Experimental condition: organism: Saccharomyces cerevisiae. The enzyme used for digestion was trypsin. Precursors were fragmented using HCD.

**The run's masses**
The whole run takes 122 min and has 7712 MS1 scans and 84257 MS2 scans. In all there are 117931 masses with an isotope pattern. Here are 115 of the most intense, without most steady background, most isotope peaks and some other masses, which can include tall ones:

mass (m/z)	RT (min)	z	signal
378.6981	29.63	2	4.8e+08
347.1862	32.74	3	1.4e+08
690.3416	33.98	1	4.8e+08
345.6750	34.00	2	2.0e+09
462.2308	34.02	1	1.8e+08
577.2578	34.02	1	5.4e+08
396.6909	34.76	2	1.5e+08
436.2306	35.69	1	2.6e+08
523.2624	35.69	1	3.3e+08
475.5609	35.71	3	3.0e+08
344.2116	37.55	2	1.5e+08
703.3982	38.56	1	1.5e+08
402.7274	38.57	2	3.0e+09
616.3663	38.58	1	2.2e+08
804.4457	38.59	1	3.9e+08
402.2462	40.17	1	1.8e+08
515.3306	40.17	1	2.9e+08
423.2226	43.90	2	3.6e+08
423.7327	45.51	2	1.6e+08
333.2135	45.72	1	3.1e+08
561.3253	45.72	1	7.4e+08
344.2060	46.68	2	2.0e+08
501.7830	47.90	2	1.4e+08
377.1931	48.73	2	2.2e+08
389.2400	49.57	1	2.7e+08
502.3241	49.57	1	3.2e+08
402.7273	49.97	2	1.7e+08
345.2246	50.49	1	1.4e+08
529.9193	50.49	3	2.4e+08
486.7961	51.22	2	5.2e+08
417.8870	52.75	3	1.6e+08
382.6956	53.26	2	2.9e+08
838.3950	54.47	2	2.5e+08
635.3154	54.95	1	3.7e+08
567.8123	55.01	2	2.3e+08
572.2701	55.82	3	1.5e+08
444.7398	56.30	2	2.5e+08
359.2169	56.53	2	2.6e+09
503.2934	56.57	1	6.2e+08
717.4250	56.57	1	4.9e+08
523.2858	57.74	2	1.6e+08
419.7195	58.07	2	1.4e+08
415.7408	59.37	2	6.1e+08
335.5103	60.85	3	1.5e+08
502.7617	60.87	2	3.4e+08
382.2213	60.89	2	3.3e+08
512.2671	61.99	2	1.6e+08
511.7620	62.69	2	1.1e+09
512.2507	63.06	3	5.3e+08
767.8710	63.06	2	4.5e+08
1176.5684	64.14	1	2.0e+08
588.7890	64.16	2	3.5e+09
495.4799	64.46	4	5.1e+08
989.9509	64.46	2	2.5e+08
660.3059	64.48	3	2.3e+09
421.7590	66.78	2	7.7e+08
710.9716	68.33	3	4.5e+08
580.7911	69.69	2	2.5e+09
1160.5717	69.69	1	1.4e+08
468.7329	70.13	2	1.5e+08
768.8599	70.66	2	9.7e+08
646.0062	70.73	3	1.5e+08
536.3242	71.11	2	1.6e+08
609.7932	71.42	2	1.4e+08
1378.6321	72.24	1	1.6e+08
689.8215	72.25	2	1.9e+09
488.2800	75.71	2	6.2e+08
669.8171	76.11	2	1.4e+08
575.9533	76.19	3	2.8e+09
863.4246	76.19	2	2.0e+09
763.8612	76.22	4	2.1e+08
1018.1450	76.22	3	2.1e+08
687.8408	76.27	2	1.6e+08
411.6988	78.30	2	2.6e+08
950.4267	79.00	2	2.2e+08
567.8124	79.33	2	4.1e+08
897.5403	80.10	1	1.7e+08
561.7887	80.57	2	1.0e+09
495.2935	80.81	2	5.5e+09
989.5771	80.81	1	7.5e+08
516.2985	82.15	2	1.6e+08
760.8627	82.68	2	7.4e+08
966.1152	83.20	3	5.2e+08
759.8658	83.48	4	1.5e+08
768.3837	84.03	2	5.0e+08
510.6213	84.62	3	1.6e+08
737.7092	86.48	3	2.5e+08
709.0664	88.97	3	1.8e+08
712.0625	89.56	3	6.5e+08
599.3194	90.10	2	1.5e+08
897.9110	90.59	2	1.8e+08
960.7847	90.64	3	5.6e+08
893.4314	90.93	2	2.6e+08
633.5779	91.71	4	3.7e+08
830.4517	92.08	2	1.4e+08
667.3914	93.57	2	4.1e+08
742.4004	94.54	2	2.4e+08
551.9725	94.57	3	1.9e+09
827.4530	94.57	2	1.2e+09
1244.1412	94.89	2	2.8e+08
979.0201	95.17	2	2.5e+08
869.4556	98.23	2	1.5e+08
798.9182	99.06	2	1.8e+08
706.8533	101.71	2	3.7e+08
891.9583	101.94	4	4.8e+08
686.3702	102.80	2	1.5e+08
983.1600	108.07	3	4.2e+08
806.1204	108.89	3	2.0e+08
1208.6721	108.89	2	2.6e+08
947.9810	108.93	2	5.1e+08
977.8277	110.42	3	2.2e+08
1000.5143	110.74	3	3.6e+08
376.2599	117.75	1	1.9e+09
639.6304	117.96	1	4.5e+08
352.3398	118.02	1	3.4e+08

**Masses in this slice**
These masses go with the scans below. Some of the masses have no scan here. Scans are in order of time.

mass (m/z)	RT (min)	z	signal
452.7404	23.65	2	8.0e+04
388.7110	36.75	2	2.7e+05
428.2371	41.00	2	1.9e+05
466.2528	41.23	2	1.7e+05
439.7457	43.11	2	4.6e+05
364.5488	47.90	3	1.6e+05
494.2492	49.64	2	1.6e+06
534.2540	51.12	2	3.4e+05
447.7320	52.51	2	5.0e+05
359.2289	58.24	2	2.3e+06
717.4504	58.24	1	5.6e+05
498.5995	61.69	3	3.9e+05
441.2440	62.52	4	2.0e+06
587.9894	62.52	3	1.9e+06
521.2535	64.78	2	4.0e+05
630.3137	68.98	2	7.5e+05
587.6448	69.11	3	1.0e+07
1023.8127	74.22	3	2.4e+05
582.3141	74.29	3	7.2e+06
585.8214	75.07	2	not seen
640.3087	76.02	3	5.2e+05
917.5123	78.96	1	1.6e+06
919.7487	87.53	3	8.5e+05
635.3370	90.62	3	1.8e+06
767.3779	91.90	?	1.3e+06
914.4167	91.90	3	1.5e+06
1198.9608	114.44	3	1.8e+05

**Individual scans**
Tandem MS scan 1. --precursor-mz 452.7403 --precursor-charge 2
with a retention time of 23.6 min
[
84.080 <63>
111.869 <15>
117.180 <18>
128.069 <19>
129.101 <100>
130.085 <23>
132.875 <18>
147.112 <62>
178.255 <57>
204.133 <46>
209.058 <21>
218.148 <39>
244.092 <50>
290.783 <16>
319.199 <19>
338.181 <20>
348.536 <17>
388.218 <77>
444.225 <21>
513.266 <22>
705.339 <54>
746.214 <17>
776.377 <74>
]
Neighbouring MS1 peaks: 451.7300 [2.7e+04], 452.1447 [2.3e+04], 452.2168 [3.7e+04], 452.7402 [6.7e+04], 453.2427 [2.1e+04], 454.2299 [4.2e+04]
What each peak is: y1 +K at 147.112 | y2 +A at 218.148 | y3 +T at 319.199 | y7 at 705.339 | y8 +A at 776.377 | y1-H2O at 129.101 | y1-NH3 at 130.085 | precursor-NH3++ at 444.225 | imm K-NH3 at 84.080
Ranking:
* KAAAEDTAK (confidence 0.99)

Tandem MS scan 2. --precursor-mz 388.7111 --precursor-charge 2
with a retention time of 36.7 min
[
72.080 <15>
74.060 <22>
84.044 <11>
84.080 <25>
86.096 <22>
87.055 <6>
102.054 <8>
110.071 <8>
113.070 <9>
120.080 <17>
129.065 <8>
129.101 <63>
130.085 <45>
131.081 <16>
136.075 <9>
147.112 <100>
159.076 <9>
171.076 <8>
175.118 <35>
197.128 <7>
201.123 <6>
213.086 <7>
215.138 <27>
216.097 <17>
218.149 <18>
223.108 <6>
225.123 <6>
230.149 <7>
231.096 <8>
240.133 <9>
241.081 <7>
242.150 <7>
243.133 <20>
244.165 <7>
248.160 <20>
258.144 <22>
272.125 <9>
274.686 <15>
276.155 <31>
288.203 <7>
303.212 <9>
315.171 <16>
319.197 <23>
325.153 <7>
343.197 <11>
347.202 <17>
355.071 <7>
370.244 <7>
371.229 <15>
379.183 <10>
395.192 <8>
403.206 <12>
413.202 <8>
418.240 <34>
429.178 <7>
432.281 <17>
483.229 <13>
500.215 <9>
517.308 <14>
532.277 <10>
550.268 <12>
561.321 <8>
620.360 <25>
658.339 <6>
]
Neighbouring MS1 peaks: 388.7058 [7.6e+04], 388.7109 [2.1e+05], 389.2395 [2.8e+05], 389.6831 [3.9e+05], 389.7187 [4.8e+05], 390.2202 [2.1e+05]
What each peak is: y1 +K at 147.112 | y2 +T at 248.160 | y3 +A at 319.197 | y4 +I at 432.281 | y5 +E at 561.321 | b2 +TN at 216.097 | y1-H2O at 129.101 | y1-NH3 at 130.085 | y2-H2O at 230.149 | y6-NH3 at 658.339 | a1 at 74.060 | imm E-H2O at 84.044 | imm K-NH3 at 84.080 | imm L/I at 86.096 | imm N at 87.055 | imm E at 102.054
Ranking:
* TNEIATK (confidence 0.99)

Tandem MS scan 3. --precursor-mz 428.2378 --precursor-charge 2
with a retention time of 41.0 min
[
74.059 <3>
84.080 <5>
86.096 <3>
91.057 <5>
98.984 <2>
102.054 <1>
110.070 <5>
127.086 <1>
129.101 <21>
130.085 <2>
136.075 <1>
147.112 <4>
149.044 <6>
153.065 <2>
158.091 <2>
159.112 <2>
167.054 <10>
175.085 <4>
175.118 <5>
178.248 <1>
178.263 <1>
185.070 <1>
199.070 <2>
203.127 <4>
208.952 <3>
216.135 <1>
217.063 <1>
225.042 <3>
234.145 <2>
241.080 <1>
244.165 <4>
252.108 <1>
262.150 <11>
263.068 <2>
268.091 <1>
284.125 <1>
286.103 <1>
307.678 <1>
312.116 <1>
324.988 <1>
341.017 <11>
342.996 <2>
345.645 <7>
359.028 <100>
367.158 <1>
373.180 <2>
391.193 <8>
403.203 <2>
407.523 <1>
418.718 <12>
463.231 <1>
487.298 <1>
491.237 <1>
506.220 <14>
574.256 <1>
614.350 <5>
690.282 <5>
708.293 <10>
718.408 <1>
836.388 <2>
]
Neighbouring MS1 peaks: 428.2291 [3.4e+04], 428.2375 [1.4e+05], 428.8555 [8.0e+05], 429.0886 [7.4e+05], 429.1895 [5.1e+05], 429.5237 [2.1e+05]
What each peak is: y1 +K at 147.112 | y2 +S at 234.145 | y7 at 718.408 | b2 +HN at 252.108 | y1-H2O at 129.101 | y1-NH3 at 130.085 | y2-H2O at 216.135 | b5-H2O at 491.237 | imm K-NH3 at 84.080 | imm L/I at 86.096 | imm H at 110.070
Ranking:
* HNAVSLSK (confidence 0.90)

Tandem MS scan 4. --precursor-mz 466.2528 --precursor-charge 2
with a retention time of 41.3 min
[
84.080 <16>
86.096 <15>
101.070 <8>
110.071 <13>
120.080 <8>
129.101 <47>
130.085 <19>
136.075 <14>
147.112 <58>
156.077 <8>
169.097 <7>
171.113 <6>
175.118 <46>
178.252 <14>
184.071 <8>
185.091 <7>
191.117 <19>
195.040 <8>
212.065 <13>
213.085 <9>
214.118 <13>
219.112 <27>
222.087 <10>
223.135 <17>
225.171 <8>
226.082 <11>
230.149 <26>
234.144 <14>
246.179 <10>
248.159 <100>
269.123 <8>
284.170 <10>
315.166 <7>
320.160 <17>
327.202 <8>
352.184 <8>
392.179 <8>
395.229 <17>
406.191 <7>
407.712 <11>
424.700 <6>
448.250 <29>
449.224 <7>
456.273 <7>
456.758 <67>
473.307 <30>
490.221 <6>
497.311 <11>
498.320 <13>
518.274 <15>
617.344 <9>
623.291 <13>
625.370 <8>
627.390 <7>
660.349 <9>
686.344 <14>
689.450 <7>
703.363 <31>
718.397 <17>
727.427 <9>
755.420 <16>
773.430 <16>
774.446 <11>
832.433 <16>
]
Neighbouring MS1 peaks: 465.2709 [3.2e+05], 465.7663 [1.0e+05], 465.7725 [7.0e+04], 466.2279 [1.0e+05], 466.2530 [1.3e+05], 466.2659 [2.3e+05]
What each peak is: y1 +K at 147.112 | y2 +H at 284.170 | y4 +AY at 518.274 | y5 +V at 617.344 | y6 +T at 718.397 | y7 +N at 832.433 | b2 +VN at 214.118 | b3 +T at 315.166 | y1-H2O at 129.101 | y1-NH3 at 130.085 | y7-H2O++ at 407.712 | imm K-NH3 at 84.080 | imm H at 110.071 | imm Y at 136.075
Ranking:
* VNTVAYHK (confidence 0.99)

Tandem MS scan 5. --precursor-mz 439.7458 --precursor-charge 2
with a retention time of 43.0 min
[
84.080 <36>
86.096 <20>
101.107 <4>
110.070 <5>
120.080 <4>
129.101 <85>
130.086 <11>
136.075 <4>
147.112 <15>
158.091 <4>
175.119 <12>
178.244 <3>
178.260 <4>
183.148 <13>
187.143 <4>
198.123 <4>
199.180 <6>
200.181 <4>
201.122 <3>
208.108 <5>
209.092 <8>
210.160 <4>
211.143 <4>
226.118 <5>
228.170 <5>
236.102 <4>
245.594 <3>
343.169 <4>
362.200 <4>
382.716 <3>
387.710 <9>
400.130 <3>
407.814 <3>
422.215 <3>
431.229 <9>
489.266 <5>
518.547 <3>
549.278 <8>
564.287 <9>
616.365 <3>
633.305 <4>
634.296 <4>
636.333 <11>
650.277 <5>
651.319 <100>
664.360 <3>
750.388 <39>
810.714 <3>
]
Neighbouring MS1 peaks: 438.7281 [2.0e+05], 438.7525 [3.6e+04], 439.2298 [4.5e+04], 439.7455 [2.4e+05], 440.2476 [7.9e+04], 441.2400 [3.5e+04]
What each peak is: y1 +R at 175.119 | y5 at 564.287 | y6 +S at 651.319 | y7 +V at 750.388 | b2 +KV at 228.170 | y1-NH3 at 158.091 | y3-NH3 at 343.169 | y6-H2O at 633.305 | y6-NH3 at 634.296 | b2-H2O at 210.160 | b2-NH3 at 211.143 | a1 at 101.107 | precursor-NH3++ at 431.229 | imm K-NH3 at 84.080 | imm F at 120.080
Ranking:
* KVSGFNAR (confidence 0.99)

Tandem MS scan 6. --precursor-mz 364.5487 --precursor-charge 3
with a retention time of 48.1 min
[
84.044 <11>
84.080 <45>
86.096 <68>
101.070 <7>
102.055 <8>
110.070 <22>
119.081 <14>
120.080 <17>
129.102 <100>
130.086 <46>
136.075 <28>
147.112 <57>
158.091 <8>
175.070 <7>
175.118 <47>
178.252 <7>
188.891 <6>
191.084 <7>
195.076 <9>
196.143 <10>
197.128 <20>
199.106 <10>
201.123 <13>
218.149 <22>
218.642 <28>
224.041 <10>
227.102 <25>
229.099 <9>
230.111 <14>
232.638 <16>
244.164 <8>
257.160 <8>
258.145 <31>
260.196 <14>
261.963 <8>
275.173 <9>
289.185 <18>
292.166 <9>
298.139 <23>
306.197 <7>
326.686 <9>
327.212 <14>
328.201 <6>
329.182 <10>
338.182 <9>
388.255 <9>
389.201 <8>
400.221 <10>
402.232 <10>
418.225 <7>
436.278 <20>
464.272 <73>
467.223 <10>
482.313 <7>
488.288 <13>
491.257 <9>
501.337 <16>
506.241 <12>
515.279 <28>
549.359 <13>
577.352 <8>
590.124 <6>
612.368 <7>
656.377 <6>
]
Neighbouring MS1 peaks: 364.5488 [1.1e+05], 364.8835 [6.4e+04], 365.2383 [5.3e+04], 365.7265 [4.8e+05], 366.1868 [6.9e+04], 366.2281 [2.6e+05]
What each peak is: y1 +K at 147.112 | y2 +A at 218.149 | y3 +A at 289.185 | y4 +E at 418.225 | y5 +P at 515.279 | y5++ at 258.145 | b3 +RLG at 327.212 | b4 +H at 464.272 | b4++ at 232.638 | b5 +L at 577.352 | b7++ +PE at 402.232 | y1-H2O at 129.102 | y1-NH3 at 130.086 | y2-NH3 at 201.123 | y4-H2O at 400.221 | a4 at 436.278 | a5 at 549.359 | internal PEA at 298.139 | imm E-H2O at 84.044 | imm K-NH3 at 84.080 | imm L/I at 86.096 | imm E at 102.055 | imm H at 110.070
Ranking:
* RLGHLPEAAK (confidence 0.99)

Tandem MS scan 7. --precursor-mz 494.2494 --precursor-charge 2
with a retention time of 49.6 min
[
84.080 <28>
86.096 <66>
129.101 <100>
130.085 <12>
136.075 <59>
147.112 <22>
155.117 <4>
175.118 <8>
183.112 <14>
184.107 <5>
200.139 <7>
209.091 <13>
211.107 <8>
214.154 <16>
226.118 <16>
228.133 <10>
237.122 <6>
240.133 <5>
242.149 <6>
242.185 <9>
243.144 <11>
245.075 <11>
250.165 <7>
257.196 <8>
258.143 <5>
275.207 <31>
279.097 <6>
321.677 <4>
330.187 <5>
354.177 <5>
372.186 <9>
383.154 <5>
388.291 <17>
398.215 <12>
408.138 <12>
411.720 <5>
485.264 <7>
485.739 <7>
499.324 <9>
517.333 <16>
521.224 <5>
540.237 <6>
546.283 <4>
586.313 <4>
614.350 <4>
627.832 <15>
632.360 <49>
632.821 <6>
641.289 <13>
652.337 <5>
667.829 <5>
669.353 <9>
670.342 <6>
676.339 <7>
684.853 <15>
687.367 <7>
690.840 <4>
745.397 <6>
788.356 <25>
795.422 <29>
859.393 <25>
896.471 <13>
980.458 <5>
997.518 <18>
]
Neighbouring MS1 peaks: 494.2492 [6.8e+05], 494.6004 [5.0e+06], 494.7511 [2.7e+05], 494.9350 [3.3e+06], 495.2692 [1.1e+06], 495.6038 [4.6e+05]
What each peak is: y1 +R at 175.118 | y4 +SYD at 540.237 | y5 +T at 641.289 | y6 +F at 788.356 | y7 +A at 859.393 | b2 +KA at 200.139 | b2-NH3 at 183.112 | precursor-NH3++ at 485.739 | imm K-NH3 at 84.080 | imm Y at 136.075
Ranking:
* KAFTSYDR (confidence 0.99)

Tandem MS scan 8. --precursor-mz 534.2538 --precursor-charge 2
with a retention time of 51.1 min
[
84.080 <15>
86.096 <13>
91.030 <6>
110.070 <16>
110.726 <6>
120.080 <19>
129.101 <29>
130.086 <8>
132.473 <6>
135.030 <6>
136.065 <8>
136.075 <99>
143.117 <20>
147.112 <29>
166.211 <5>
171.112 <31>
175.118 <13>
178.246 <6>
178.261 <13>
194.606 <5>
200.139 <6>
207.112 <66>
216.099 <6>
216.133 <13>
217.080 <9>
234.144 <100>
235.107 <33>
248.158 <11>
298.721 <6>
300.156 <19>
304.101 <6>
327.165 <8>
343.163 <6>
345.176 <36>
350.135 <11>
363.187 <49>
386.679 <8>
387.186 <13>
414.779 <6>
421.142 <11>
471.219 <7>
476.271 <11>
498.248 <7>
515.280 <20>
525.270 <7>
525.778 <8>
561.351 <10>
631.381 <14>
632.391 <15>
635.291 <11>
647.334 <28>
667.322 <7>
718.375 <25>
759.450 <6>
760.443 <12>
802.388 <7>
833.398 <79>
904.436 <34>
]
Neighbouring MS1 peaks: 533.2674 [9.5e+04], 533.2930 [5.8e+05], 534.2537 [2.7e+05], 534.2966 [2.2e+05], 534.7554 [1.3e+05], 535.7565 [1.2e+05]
What each peak is: y1 +K at 147.112 | y2 +T at 248.158 | y3 +D at 363.187 | y4 +I at 476.271 | y6 +GN at 647.334 | y7 +A at 718.375 | y8 +D at 833.398 | y9 +A at 904.436 | b2 +YA at 235.107 | b3 +D at 350.135 | y1-H2O at 129.101 | y1-NH3 at 130.086 | y3-H2O at 345.176 | a2 at 207.112 | internal DT at 217.080 | internal NID at 343.163 | imm K-NH3 at 84.080 | imm L/I at 86.096 | imm Y at 136.075
Ranking:
* YADAGNIDTK (confidence 0.99)

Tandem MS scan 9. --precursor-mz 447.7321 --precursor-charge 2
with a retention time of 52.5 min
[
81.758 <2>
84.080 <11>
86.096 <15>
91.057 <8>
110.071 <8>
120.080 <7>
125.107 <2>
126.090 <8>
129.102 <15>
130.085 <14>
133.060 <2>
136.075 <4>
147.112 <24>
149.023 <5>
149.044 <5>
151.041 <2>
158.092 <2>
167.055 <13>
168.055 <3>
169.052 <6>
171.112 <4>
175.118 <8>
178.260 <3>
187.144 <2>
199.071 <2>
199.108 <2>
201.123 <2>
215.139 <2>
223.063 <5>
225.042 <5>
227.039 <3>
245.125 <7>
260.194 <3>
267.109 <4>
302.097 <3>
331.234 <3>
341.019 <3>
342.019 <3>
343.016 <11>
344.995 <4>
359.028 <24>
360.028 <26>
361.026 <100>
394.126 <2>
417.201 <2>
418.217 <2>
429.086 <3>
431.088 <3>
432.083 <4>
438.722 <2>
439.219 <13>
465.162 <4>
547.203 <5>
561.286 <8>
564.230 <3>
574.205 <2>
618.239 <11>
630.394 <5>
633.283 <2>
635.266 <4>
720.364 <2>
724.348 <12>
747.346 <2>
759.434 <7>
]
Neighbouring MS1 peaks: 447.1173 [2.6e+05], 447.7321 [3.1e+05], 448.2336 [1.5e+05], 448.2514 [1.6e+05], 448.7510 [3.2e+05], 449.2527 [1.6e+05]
What each peak is: y1 +K at 147.112 | y2 +I at 260.194 | y3 +A at 331.234 | y5 +DD at 561.286 | y6 +Y at 724.348 | b1 +(ac)-K at 171.112 | b4 +YDD at 564.230 | b5 +A at 635.266 | y1-H2O at 129.102 | y1-NH3 at 130.085 | b4-NH3 at 547.203 | b5-NH3 at 618.239 | precursor-H2O++ at 438.722 | precursor-NH3++ at 439.219 | internal DDA at 302.097 | internal YDD at 394.126 | internal YDDA at 465.162 | imm K-NH3 at 84.080 | imm L/I at 86.096 | imm Y at 136.075
Ranking:
* (ac)-KYDDAIK (confidence 0.85)

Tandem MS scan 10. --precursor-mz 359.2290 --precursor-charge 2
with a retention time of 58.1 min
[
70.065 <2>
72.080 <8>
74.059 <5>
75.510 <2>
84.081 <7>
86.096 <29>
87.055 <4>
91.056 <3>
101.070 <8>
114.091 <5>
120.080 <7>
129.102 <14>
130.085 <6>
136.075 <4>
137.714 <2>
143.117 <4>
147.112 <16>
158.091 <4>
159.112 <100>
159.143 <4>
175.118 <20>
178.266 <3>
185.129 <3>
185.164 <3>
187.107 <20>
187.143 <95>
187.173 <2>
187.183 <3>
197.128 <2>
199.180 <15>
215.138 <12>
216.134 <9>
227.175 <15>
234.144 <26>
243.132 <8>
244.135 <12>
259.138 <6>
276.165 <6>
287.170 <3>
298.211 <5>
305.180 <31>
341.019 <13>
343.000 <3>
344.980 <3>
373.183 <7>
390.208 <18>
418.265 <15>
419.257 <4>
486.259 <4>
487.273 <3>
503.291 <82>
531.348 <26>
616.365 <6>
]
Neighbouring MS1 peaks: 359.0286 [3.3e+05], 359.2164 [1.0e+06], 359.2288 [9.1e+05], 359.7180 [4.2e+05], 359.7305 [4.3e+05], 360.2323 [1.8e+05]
What each peak is: y1 +K at 147.112 | y2 +S at 234.144 | y3 +A at 305.180 | y4 +L at 418.265 | y5 +L at 531.348 | b2 +SV at 187.107 | y1-H2O at 129.102 | y1-NH3 at 130.085 | y2-H2O at 216.134 | y3-H2O at 287.170 | a2 at 159.112 | internal LA at 185.129 | internal LL-CO at 199.180 | internal LL at 227.175 | internal LLA at 298.211 | imm V at 72.080 | imm K-NH3 at 84.081 | imm L/I at 86.096
Ranking:
* SVLLASK (confidence 0.85)

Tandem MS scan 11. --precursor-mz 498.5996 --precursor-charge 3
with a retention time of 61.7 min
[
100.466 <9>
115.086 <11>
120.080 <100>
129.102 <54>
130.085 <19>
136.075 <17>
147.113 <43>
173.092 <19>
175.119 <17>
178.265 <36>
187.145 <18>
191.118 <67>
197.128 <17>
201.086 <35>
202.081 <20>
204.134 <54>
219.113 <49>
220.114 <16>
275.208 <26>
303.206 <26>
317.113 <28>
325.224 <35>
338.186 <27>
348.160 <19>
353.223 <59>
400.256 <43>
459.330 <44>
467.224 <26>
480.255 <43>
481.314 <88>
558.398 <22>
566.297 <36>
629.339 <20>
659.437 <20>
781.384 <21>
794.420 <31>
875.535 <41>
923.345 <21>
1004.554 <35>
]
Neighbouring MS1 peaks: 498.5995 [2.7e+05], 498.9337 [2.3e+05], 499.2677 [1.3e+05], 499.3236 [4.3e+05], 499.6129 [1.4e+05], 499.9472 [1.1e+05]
What each peak is: y1 +K at 147.113 | y2 +K at 275.208 | y4 +AI at 459.330 | y5 +V at 558.398 | y6 +T at 659.437 | y9 +EDT at 1004.554 | b2 +FA at 219.113 | b3 +E at 348.160 | y1-H2O at 129.102 | y1-NH3 at 130.085 | y12-H2O++ at 629.339 | a2 at 191.118 | imm F at 120.080
Ranking:
* FAEAAEDTTVAIKK (confidence 0.99)

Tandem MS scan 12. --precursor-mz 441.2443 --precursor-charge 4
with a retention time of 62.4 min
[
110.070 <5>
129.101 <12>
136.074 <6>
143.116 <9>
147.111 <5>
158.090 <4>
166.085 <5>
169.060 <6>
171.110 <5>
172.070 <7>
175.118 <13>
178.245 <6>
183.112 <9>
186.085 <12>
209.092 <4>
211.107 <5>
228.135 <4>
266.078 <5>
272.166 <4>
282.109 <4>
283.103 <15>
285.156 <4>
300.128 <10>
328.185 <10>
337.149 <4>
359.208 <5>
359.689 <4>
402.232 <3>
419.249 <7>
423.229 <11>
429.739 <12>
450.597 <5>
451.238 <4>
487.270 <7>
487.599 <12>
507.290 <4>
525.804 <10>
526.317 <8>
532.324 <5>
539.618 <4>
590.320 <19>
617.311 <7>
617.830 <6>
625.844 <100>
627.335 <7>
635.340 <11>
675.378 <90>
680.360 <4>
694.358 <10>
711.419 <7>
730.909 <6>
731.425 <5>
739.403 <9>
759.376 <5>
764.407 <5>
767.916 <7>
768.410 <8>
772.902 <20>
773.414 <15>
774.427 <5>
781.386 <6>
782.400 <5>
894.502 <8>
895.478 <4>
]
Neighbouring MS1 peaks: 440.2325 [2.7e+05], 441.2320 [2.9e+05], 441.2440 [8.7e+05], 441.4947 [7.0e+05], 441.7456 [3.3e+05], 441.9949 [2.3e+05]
What each peak is: y1 +R at 175.118 | y3 +IM at 419.249 | y4 +L at 532.324 | y7 +PQH at 894.502 | y8++ +R at 525.804 | y9++ +E at 590.320 | y10++ +A at 625.844 | y11++ +V at 675.378 | y12++ +Q at 739.403 | y13++ +G at 767.916 | b2 +IN at 228.135 | b3 +G at 285.156 | y1-NH3 at 158.090 | b2-NH3 at 211.107 | b7-H2O at 694.358 | internal NG at 172.070 | internal NGQ at 300.128 | imm H at 110.070
Ranking:
* INGQVAERPQHLIMR (confidence 0.99)

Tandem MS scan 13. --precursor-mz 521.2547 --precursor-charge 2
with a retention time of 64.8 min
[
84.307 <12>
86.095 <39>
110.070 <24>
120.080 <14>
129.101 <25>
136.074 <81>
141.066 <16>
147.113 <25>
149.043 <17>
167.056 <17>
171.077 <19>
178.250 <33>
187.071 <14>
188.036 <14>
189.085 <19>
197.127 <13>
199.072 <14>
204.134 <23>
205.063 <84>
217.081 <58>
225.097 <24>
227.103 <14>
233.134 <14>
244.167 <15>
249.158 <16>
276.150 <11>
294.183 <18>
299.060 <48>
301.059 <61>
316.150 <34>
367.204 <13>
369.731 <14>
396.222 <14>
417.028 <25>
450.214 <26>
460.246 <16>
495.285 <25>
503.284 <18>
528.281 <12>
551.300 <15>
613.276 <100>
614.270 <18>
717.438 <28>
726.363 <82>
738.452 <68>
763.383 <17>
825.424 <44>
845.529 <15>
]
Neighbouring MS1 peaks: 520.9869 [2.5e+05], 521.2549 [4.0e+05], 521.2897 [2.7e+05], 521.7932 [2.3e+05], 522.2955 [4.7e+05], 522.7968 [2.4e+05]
What each peak is: y3 +C[+71.0371]TR at 450.214 | y4 +Y at 613.276 | y5 +L at 726.363 | y6 +V at 825.424 | b2 +TD at 217.081 | b3 +V at 316.150 | b2-H2O at 199.072 | a2 at 189.085 | imm L/I at 86.095 | imm Y at 136.074
Ranking:
* TDVLYC[+71.0371]TR (confidence 0.90)

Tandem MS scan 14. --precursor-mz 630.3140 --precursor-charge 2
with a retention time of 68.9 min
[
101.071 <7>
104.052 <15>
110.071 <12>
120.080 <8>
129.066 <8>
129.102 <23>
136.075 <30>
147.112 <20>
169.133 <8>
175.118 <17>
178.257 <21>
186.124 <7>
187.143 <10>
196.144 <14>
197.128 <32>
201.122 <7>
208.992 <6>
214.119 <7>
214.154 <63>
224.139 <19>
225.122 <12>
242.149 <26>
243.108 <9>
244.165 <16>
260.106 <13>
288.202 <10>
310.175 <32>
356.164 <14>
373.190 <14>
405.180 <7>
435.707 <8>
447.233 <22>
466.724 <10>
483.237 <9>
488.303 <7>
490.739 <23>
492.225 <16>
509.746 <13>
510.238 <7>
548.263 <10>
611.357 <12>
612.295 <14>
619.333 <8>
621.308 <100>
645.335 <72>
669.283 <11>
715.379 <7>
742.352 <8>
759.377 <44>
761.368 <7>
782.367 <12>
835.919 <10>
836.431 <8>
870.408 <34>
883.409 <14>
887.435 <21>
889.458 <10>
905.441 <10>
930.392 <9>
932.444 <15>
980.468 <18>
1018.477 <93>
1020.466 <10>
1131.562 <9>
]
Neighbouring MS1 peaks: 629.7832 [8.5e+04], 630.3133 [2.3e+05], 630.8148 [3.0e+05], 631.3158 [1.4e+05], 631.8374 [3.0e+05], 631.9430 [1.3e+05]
What each peak is: y1 +K at 147.112 | y2 +Y at 310.175 | y3 +H at 447.233 | y5 +PT at 645.335 | y6 +N at 759.377 | y7 +Q at 887.435 | y8 +M at 1018.477 | y8++ at 509.746 | y9 +I at 1131.562 | b2 +QI at 242.149 | b3 +M at 373.190 | y1-H2O at 129.102 | y6-NH3 at 742.352 | y7-NH3 at 870.408 | y7-NH3++ at 435.707 | b2-H2O at 224.139 | b2-NH3 at 225.122 | b3-NH3 at 356.164 | b4-H2O at 483.237 | b8-H2O at 932.444 | b8-H2O++ at 466.724 | a1 at 101.071 | a2 at 214.154 | precursor-H2O++ at 621.308 | internal QN at 243.108 | internal MQ at 260.106 | imm M at 104.052 | imm H at 110.071 | imm Y at 136.075
Ranking:
* QIMQNPTHYK (confidence 0.99)

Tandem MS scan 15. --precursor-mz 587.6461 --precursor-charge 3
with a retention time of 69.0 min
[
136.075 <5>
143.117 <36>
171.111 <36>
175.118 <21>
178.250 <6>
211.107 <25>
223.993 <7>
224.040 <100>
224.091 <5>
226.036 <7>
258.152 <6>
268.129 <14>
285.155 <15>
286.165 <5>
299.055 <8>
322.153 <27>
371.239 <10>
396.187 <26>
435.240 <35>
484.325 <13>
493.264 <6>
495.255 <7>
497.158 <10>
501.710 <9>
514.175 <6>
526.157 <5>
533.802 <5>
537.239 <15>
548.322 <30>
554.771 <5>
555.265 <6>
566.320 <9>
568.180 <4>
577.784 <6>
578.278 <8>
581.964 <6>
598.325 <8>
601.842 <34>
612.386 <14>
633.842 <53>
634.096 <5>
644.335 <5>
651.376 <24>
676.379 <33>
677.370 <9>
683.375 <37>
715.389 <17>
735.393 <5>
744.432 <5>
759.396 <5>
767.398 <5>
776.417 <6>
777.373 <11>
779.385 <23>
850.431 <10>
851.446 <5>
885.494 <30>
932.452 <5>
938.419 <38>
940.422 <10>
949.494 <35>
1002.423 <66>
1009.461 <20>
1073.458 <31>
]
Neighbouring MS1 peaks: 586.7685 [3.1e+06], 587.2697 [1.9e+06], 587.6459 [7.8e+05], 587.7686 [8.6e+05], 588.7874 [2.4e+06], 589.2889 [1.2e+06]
What each peak is: y1 +R at 175.118 | y2 +M(ox) at 322.153 | y3 +I at 435.240 | y4 +L at 548.322 | y8++ at 533.802 | y9++ +E at 598.325 | y10++ +A at 633.842 | y11++ +V at 683.375 | y13++ +GQ(-nh3) at 767.398 | b3 +ING at 285.155 | b4 +Q(-nh3) at 396.187 | b5 +V at 495.255 | b8 +AER at 851.446 | y3-CH4SO at 371.239 | y4-CH4SO at 484.325 | y9-CH4SO++ at 566.320 | y10-CH4SO++ at 601.842 | y11-CH4SO++ at 651.376 | b2-NH3 at 211.107 | b3-NH3 at 268.129 | precursor-NH3+++ at 581.964
Ranking:
* INGQ(-nh3)VAERPQHLIM(ox)R (confidence 0.45)
* IN(-nh3)GQVAERPQHLIM(ox)R (confidence 0.30)
The site of the modification is ambiguous.

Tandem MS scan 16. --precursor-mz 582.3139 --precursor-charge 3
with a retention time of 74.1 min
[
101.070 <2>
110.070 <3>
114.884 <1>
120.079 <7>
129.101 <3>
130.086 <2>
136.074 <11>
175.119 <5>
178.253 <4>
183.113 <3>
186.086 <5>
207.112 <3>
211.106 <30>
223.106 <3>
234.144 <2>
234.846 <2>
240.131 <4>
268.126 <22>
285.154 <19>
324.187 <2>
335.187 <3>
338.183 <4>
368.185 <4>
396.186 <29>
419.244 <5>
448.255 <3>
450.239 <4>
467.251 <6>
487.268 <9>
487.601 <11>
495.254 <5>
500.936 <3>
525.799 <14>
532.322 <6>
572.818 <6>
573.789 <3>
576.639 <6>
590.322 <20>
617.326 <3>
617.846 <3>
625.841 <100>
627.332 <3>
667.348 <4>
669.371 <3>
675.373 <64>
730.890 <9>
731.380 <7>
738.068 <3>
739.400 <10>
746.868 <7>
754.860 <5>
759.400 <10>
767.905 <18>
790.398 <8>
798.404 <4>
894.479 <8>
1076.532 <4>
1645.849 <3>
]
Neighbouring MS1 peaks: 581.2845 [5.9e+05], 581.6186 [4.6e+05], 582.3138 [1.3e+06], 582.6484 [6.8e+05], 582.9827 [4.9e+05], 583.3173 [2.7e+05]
Relative to scan 12, the neutral mass is about 17.03 Da lighter. The peaks in common include scan 12's y3, y4, y8++, y9++, y10++, y11++, y12++ and y13++. Shifted by that mass: that scan's b2 to 211.106, b3 to 268.126.
What each peak is: y1 +R at 175.119 | y3 +IM at 419.244 | y4 +L at 532.322 | y5 +H at 669.371 | y7 +PQ at 894.479 | y8++ +R at 525.799 | y9++ +E at 590.322 | y10++ +A at 625.841 | y11++ +V at 675.373 | y12++ +Q at 739.400 | y13++ +G at 767.905 | b2 +IN(-nh3) at 211.106 | b3 +G at 268.126 | b4 +Q at 396.186 | b5 +V at 495.254 | b10 at 1076.532 | y10-NH3++ at 617.326 | y12-NH3++ at 730.890 | y13-NH3++ at 759.400 | a2 at 183.113 | a3 at 240.131 | precursor-NH3+++ at 576.639 | internal GQ at 186.086 | internal GQV at 285.154 | imm Q at 101.070 | imm H at 110.070
Ranking:
* IN(-nh3)GQVAERPQHLIMR (confidence 0.70)

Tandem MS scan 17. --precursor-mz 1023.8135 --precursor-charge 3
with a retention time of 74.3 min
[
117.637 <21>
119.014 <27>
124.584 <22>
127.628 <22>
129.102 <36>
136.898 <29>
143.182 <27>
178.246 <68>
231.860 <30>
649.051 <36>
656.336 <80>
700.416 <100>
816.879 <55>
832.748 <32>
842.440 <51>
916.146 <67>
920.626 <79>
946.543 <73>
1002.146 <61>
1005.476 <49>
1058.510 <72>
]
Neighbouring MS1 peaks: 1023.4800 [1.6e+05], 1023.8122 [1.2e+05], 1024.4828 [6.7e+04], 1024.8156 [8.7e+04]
What each peak is: no ion series assigned
Ranking: no confident match

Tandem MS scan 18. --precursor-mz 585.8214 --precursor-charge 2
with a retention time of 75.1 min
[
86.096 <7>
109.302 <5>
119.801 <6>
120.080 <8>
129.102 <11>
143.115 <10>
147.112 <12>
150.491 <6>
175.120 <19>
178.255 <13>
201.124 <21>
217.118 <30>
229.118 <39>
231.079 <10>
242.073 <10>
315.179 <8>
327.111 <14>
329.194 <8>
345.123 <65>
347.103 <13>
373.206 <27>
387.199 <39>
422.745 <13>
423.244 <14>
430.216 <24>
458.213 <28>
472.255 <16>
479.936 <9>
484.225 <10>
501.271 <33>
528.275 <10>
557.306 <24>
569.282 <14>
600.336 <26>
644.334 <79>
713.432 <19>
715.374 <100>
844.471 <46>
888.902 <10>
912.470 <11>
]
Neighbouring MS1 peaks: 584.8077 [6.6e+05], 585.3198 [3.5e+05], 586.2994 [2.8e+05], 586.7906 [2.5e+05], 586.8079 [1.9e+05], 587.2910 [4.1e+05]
What each peak is: no ion series assigned
Ranking: unassigned

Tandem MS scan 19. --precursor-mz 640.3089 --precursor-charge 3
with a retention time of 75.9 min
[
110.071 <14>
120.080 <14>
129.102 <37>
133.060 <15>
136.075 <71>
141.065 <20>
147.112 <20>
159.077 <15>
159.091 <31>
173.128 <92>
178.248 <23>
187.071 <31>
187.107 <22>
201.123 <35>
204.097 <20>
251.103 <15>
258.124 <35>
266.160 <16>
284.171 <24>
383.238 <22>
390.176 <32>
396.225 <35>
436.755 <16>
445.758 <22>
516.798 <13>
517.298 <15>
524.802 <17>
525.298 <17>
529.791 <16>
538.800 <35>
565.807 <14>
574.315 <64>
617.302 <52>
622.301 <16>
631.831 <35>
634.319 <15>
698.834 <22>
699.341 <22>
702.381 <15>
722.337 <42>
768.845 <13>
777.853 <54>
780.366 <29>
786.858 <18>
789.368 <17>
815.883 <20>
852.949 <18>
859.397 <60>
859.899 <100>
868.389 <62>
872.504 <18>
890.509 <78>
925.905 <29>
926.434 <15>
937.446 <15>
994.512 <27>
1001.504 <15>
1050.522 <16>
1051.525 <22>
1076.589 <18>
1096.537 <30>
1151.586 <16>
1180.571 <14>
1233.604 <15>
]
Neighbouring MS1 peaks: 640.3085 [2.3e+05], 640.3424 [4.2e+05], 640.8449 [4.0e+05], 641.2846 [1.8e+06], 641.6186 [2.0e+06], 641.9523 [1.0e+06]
What each peak is: y6 at 789.368 | y7 +H at 926.434 | y9 +GL at 1096.537 | y10 +H at 1233.604 | y10++ at 617.302 | y11++ +Y at 698.834 | y12++ +Y at 780.366 | y13++ +A at 815.883 | y14++ +S at 859.397 | b2 +SL at 201.123 | a2 at 173.128 | imm H at 110.071 | imm Y at 136.075 | y11++ 13C at 699.341 | y14++ 13C at 859.899
Ranking:
* SLSAYYHGLHLEEENR as its M+1 isotope (confidence 0.99)

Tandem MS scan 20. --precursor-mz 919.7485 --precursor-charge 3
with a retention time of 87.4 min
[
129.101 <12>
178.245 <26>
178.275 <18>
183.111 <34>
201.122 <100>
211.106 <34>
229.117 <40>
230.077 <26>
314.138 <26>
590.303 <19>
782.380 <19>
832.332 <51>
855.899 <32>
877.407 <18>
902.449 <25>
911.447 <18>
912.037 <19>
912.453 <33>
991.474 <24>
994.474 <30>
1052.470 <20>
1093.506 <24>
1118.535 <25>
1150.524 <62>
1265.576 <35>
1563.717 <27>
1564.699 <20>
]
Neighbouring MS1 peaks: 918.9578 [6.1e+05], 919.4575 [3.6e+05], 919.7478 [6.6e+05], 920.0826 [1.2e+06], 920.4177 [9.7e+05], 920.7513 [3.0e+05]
What each peak is: y7 at 877.407 | y8 +N at 991.474 | y13 at 1563.717 | y14++ +F at 855.899 | y15++ +L at 912.453 | y19++ at 1150.524 | b2 +EV at 229.117 | b12 at 1265.576 | y18-NH3++ at 1093.506 | y19-CH4SO++ at 1118.535 | b2-H2O at 211.106 | a2 at 201.122 | internal GGD at 230.077 | internal DPT at 314.138
Ranking:
* EVGGDPTDYLFAEDKENALM(ox)EQNR (confidence 0.90)

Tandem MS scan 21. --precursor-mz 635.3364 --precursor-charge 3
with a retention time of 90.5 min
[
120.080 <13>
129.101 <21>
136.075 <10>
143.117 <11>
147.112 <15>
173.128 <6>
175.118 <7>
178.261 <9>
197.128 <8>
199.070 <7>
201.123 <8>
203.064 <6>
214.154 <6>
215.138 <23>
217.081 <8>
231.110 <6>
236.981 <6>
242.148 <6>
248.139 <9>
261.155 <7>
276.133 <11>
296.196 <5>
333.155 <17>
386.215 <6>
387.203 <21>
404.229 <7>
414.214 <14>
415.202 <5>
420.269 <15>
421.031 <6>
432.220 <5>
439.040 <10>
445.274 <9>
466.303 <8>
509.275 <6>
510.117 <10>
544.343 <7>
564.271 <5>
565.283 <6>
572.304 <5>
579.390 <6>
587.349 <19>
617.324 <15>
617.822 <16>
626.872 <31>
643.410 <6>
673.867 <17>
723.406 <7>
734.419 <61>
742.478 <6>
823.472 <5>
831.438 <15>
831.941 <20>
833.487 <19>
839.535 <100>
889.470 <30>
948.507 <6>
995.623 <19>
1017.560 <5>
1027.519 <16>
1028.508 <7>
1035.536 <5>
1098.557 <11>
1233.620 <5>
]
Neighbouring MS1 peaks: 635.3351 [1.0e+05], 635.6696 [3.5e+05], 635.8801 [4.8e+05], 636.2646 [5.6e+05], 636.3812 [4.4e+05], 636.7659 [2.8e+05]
What each peak is: y1 +R at 175.118 | y4 +WFG at 565.283 | y7 +PQV at 889.470 | y8 +K at 1017.560 | y10 +SE at 1233.620 | y10++ at 617.324 | y11++ +I at 673.867 | y12++ +V at 723.406 | y14++ +SE at 831.438 | a2 at 215.138 | imm F at 120.080 | y10++ 13C at 617.822 | y14++ 13C at 831.941
Ranking:
* EISEVISEKPQVWFGR (confidence 0.99)
Likely interfering peptide: QFGVPVVVAINK (2+, m/z 635.88): y1 at 147.112 | y2 at 261.155 | b2 at 276.133 | b3 at 333.155 | y4 at 445.274 | y5 at 544.343 | y7 at 742.478 | y8 at 839.535 | y10 at 995.623

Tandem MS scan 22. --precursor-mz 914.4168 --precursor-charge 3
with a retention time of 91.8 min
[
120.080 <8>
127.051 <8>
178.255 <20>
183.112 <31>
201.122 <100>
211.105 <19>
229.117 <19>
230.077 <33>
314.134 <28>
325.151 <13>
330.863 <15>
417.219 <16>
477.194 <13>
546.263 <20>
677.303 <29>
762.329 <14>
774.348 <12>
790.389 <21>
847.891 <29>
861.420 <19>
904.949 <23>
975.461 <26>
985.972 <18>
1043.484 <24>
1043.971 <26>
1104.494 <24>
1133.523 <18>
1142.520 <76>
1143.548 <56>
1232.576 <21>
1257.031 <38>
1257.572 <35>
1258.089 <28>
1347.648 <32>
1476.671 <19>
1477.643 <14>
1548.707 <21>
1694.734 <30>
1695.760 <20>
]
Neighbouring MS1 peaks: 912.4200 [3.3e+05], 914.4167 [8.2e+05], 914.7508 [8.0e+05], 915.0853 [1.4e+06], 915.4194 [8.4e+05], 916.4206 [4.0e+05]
Relative to scan 20, the neutral mass is about 16.00 Da lighter. Recurring here: that scan's b2. Moved by the same mass, divided by the ion's charge: that scan's y7 to 861.420, y8 to 975.461, y14++ to 847.891, y19++ to 1142.520.
What each peak is: y3 +QNR at 417.219 | y4 +E at 546.263 | y5 +M at 677.303 | y6 +L at 790.389 | y7 +A at 861.420 | y8 +N at 975.461 | y9 +E at 1104.494 | y11 +DK at 1347.648 | y12 +E at 1476.671 | y13++ +A at 774.348 | y14++ +F at 847.891 | y16++ +YL at 985.972 | y17++ +D at 1043.484 | y19++ +PT at 1142.520 | b2 +EV at 229.117 | y19-H2O++ at 1133.523 | b2-H2O at 211.105 | b4-H2O at 325.151 | a2 at 201.122 | internal GGD at 230.077 | internal DPT at 314.134 | internal PTDY at 477.194 | imm F at 120.080
Ranking:
* EVGGDPTDYLFAEDKENALMEQNR (confidence 0.99)

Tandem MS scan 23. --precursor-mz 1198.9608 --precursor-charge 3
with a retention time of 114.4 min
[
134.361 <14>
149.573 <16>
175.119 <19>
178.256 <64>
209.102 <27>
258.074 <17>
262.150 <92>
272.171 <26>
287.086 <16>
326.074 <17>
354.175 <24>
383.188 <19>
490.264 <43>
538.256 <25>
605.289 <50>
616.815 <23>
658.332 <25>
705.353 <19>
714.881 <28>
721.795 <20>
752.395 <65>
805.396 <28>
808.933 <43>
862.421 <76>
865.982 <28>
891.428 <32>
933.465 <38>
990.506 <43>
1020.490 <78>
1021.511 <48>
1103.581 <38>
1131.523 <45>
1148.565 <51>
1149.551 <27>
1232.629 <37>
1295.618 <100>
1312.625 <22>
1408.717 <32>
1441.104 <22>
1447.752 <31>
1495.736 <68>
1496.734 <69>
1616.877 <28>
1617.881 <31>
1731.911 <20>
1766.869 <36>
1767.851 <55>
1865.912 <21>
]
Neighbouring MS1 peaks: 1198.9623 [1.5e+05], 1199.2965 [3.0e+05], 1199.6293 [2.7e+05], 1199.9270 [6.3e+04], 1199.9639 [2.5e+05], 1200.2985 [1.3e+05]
What each peak is: y1 +R at 175.119 | y2 +S at 262.150 | y4 +LD at 490.264 | y5 +D at 605.289 | y7 +TV at 805.396 | y8 +G at 862.421 | y9 +A at 933.465 | y10 +S at 1020.490 | y11 +Q at 1148.565 | y12 +F at 1295.618 | y13 +L at 1408.717 | y14 +S at 1495.736 | y17 +GDV at 1766.869 | y18 +V at 1865.912 | b2 +AH at 209.102 | b5 +LTD at 538.256 | b8 +PQQ at 891.428 | b9 +V at 990.506 | b10 +L at 1103.581 | b11 +E at 1232.629 | b11++ at 616.815 | b14++ +TLG at 752.395 | b15 +L at 1616.877 | b15++ at 808.933 | y11-NH3 at 1131.523 | b12-H2O++ at 658.332 | b13-H2O++ at 714.881 | internal PQQ at 354.175 | y14 13C at 1496.734 | b15 13C at 1617.881
Ranking:
* AHLTDPQQVLETLGLLVGDVSLFQSAGTVDLDSR (confidence 0.99)

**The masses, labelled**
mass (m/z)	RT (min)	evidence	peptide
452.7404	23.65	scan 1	KAAAEDTAK
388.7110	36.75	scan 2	TNEIATK
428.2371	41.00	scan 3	HNAVSLSK
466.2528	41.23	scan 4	VNTVAYHK
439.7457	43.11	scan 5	KVSGFNAR
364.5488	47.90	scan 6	RLGHLPEAAK
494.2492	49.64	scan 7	KAFTSYDR
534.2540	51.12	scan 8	YADAGNIDTK
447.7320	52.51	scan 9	(ac)-KYDDAIK
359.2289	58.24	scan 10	SVLLASK
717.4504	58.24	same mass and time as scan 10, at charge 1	SVLLASK
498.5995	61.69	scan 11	FAEAAEDTTVAIKK
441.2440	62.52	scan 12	INGQVAERPQHLIMR
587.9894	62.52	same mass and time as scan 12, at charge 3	INGQVAERPQHLIMR
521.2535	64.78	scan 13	TDVLYC[+71.0371]TR
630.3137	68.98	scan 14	QIMQNPTHYK
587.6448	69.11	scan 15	INGQ(-nh3)VAERPQHLIM(ox)R (only a guess)
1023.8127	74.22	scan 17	no label
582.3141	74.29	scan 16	IN(-nh3)GQVAERPQHLIMR (uncertain)
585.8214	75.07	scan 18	no label
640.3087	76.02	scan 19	SLSAYYHGLHLEEENR as its M+1 isotope
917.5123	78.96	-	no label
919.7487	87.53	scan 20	EVGGDPTDYLFAEDKENALM(ox)EQNR
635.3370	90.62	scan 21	EISEVISEKPQVWFGR
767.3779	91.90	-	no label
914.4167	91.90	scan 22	EVGGDPTDYLFAEDKENALMEQNR
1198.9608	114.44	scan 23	AHLTDPQQVLETLGLLVGDVSLFQSAGTVDLDSR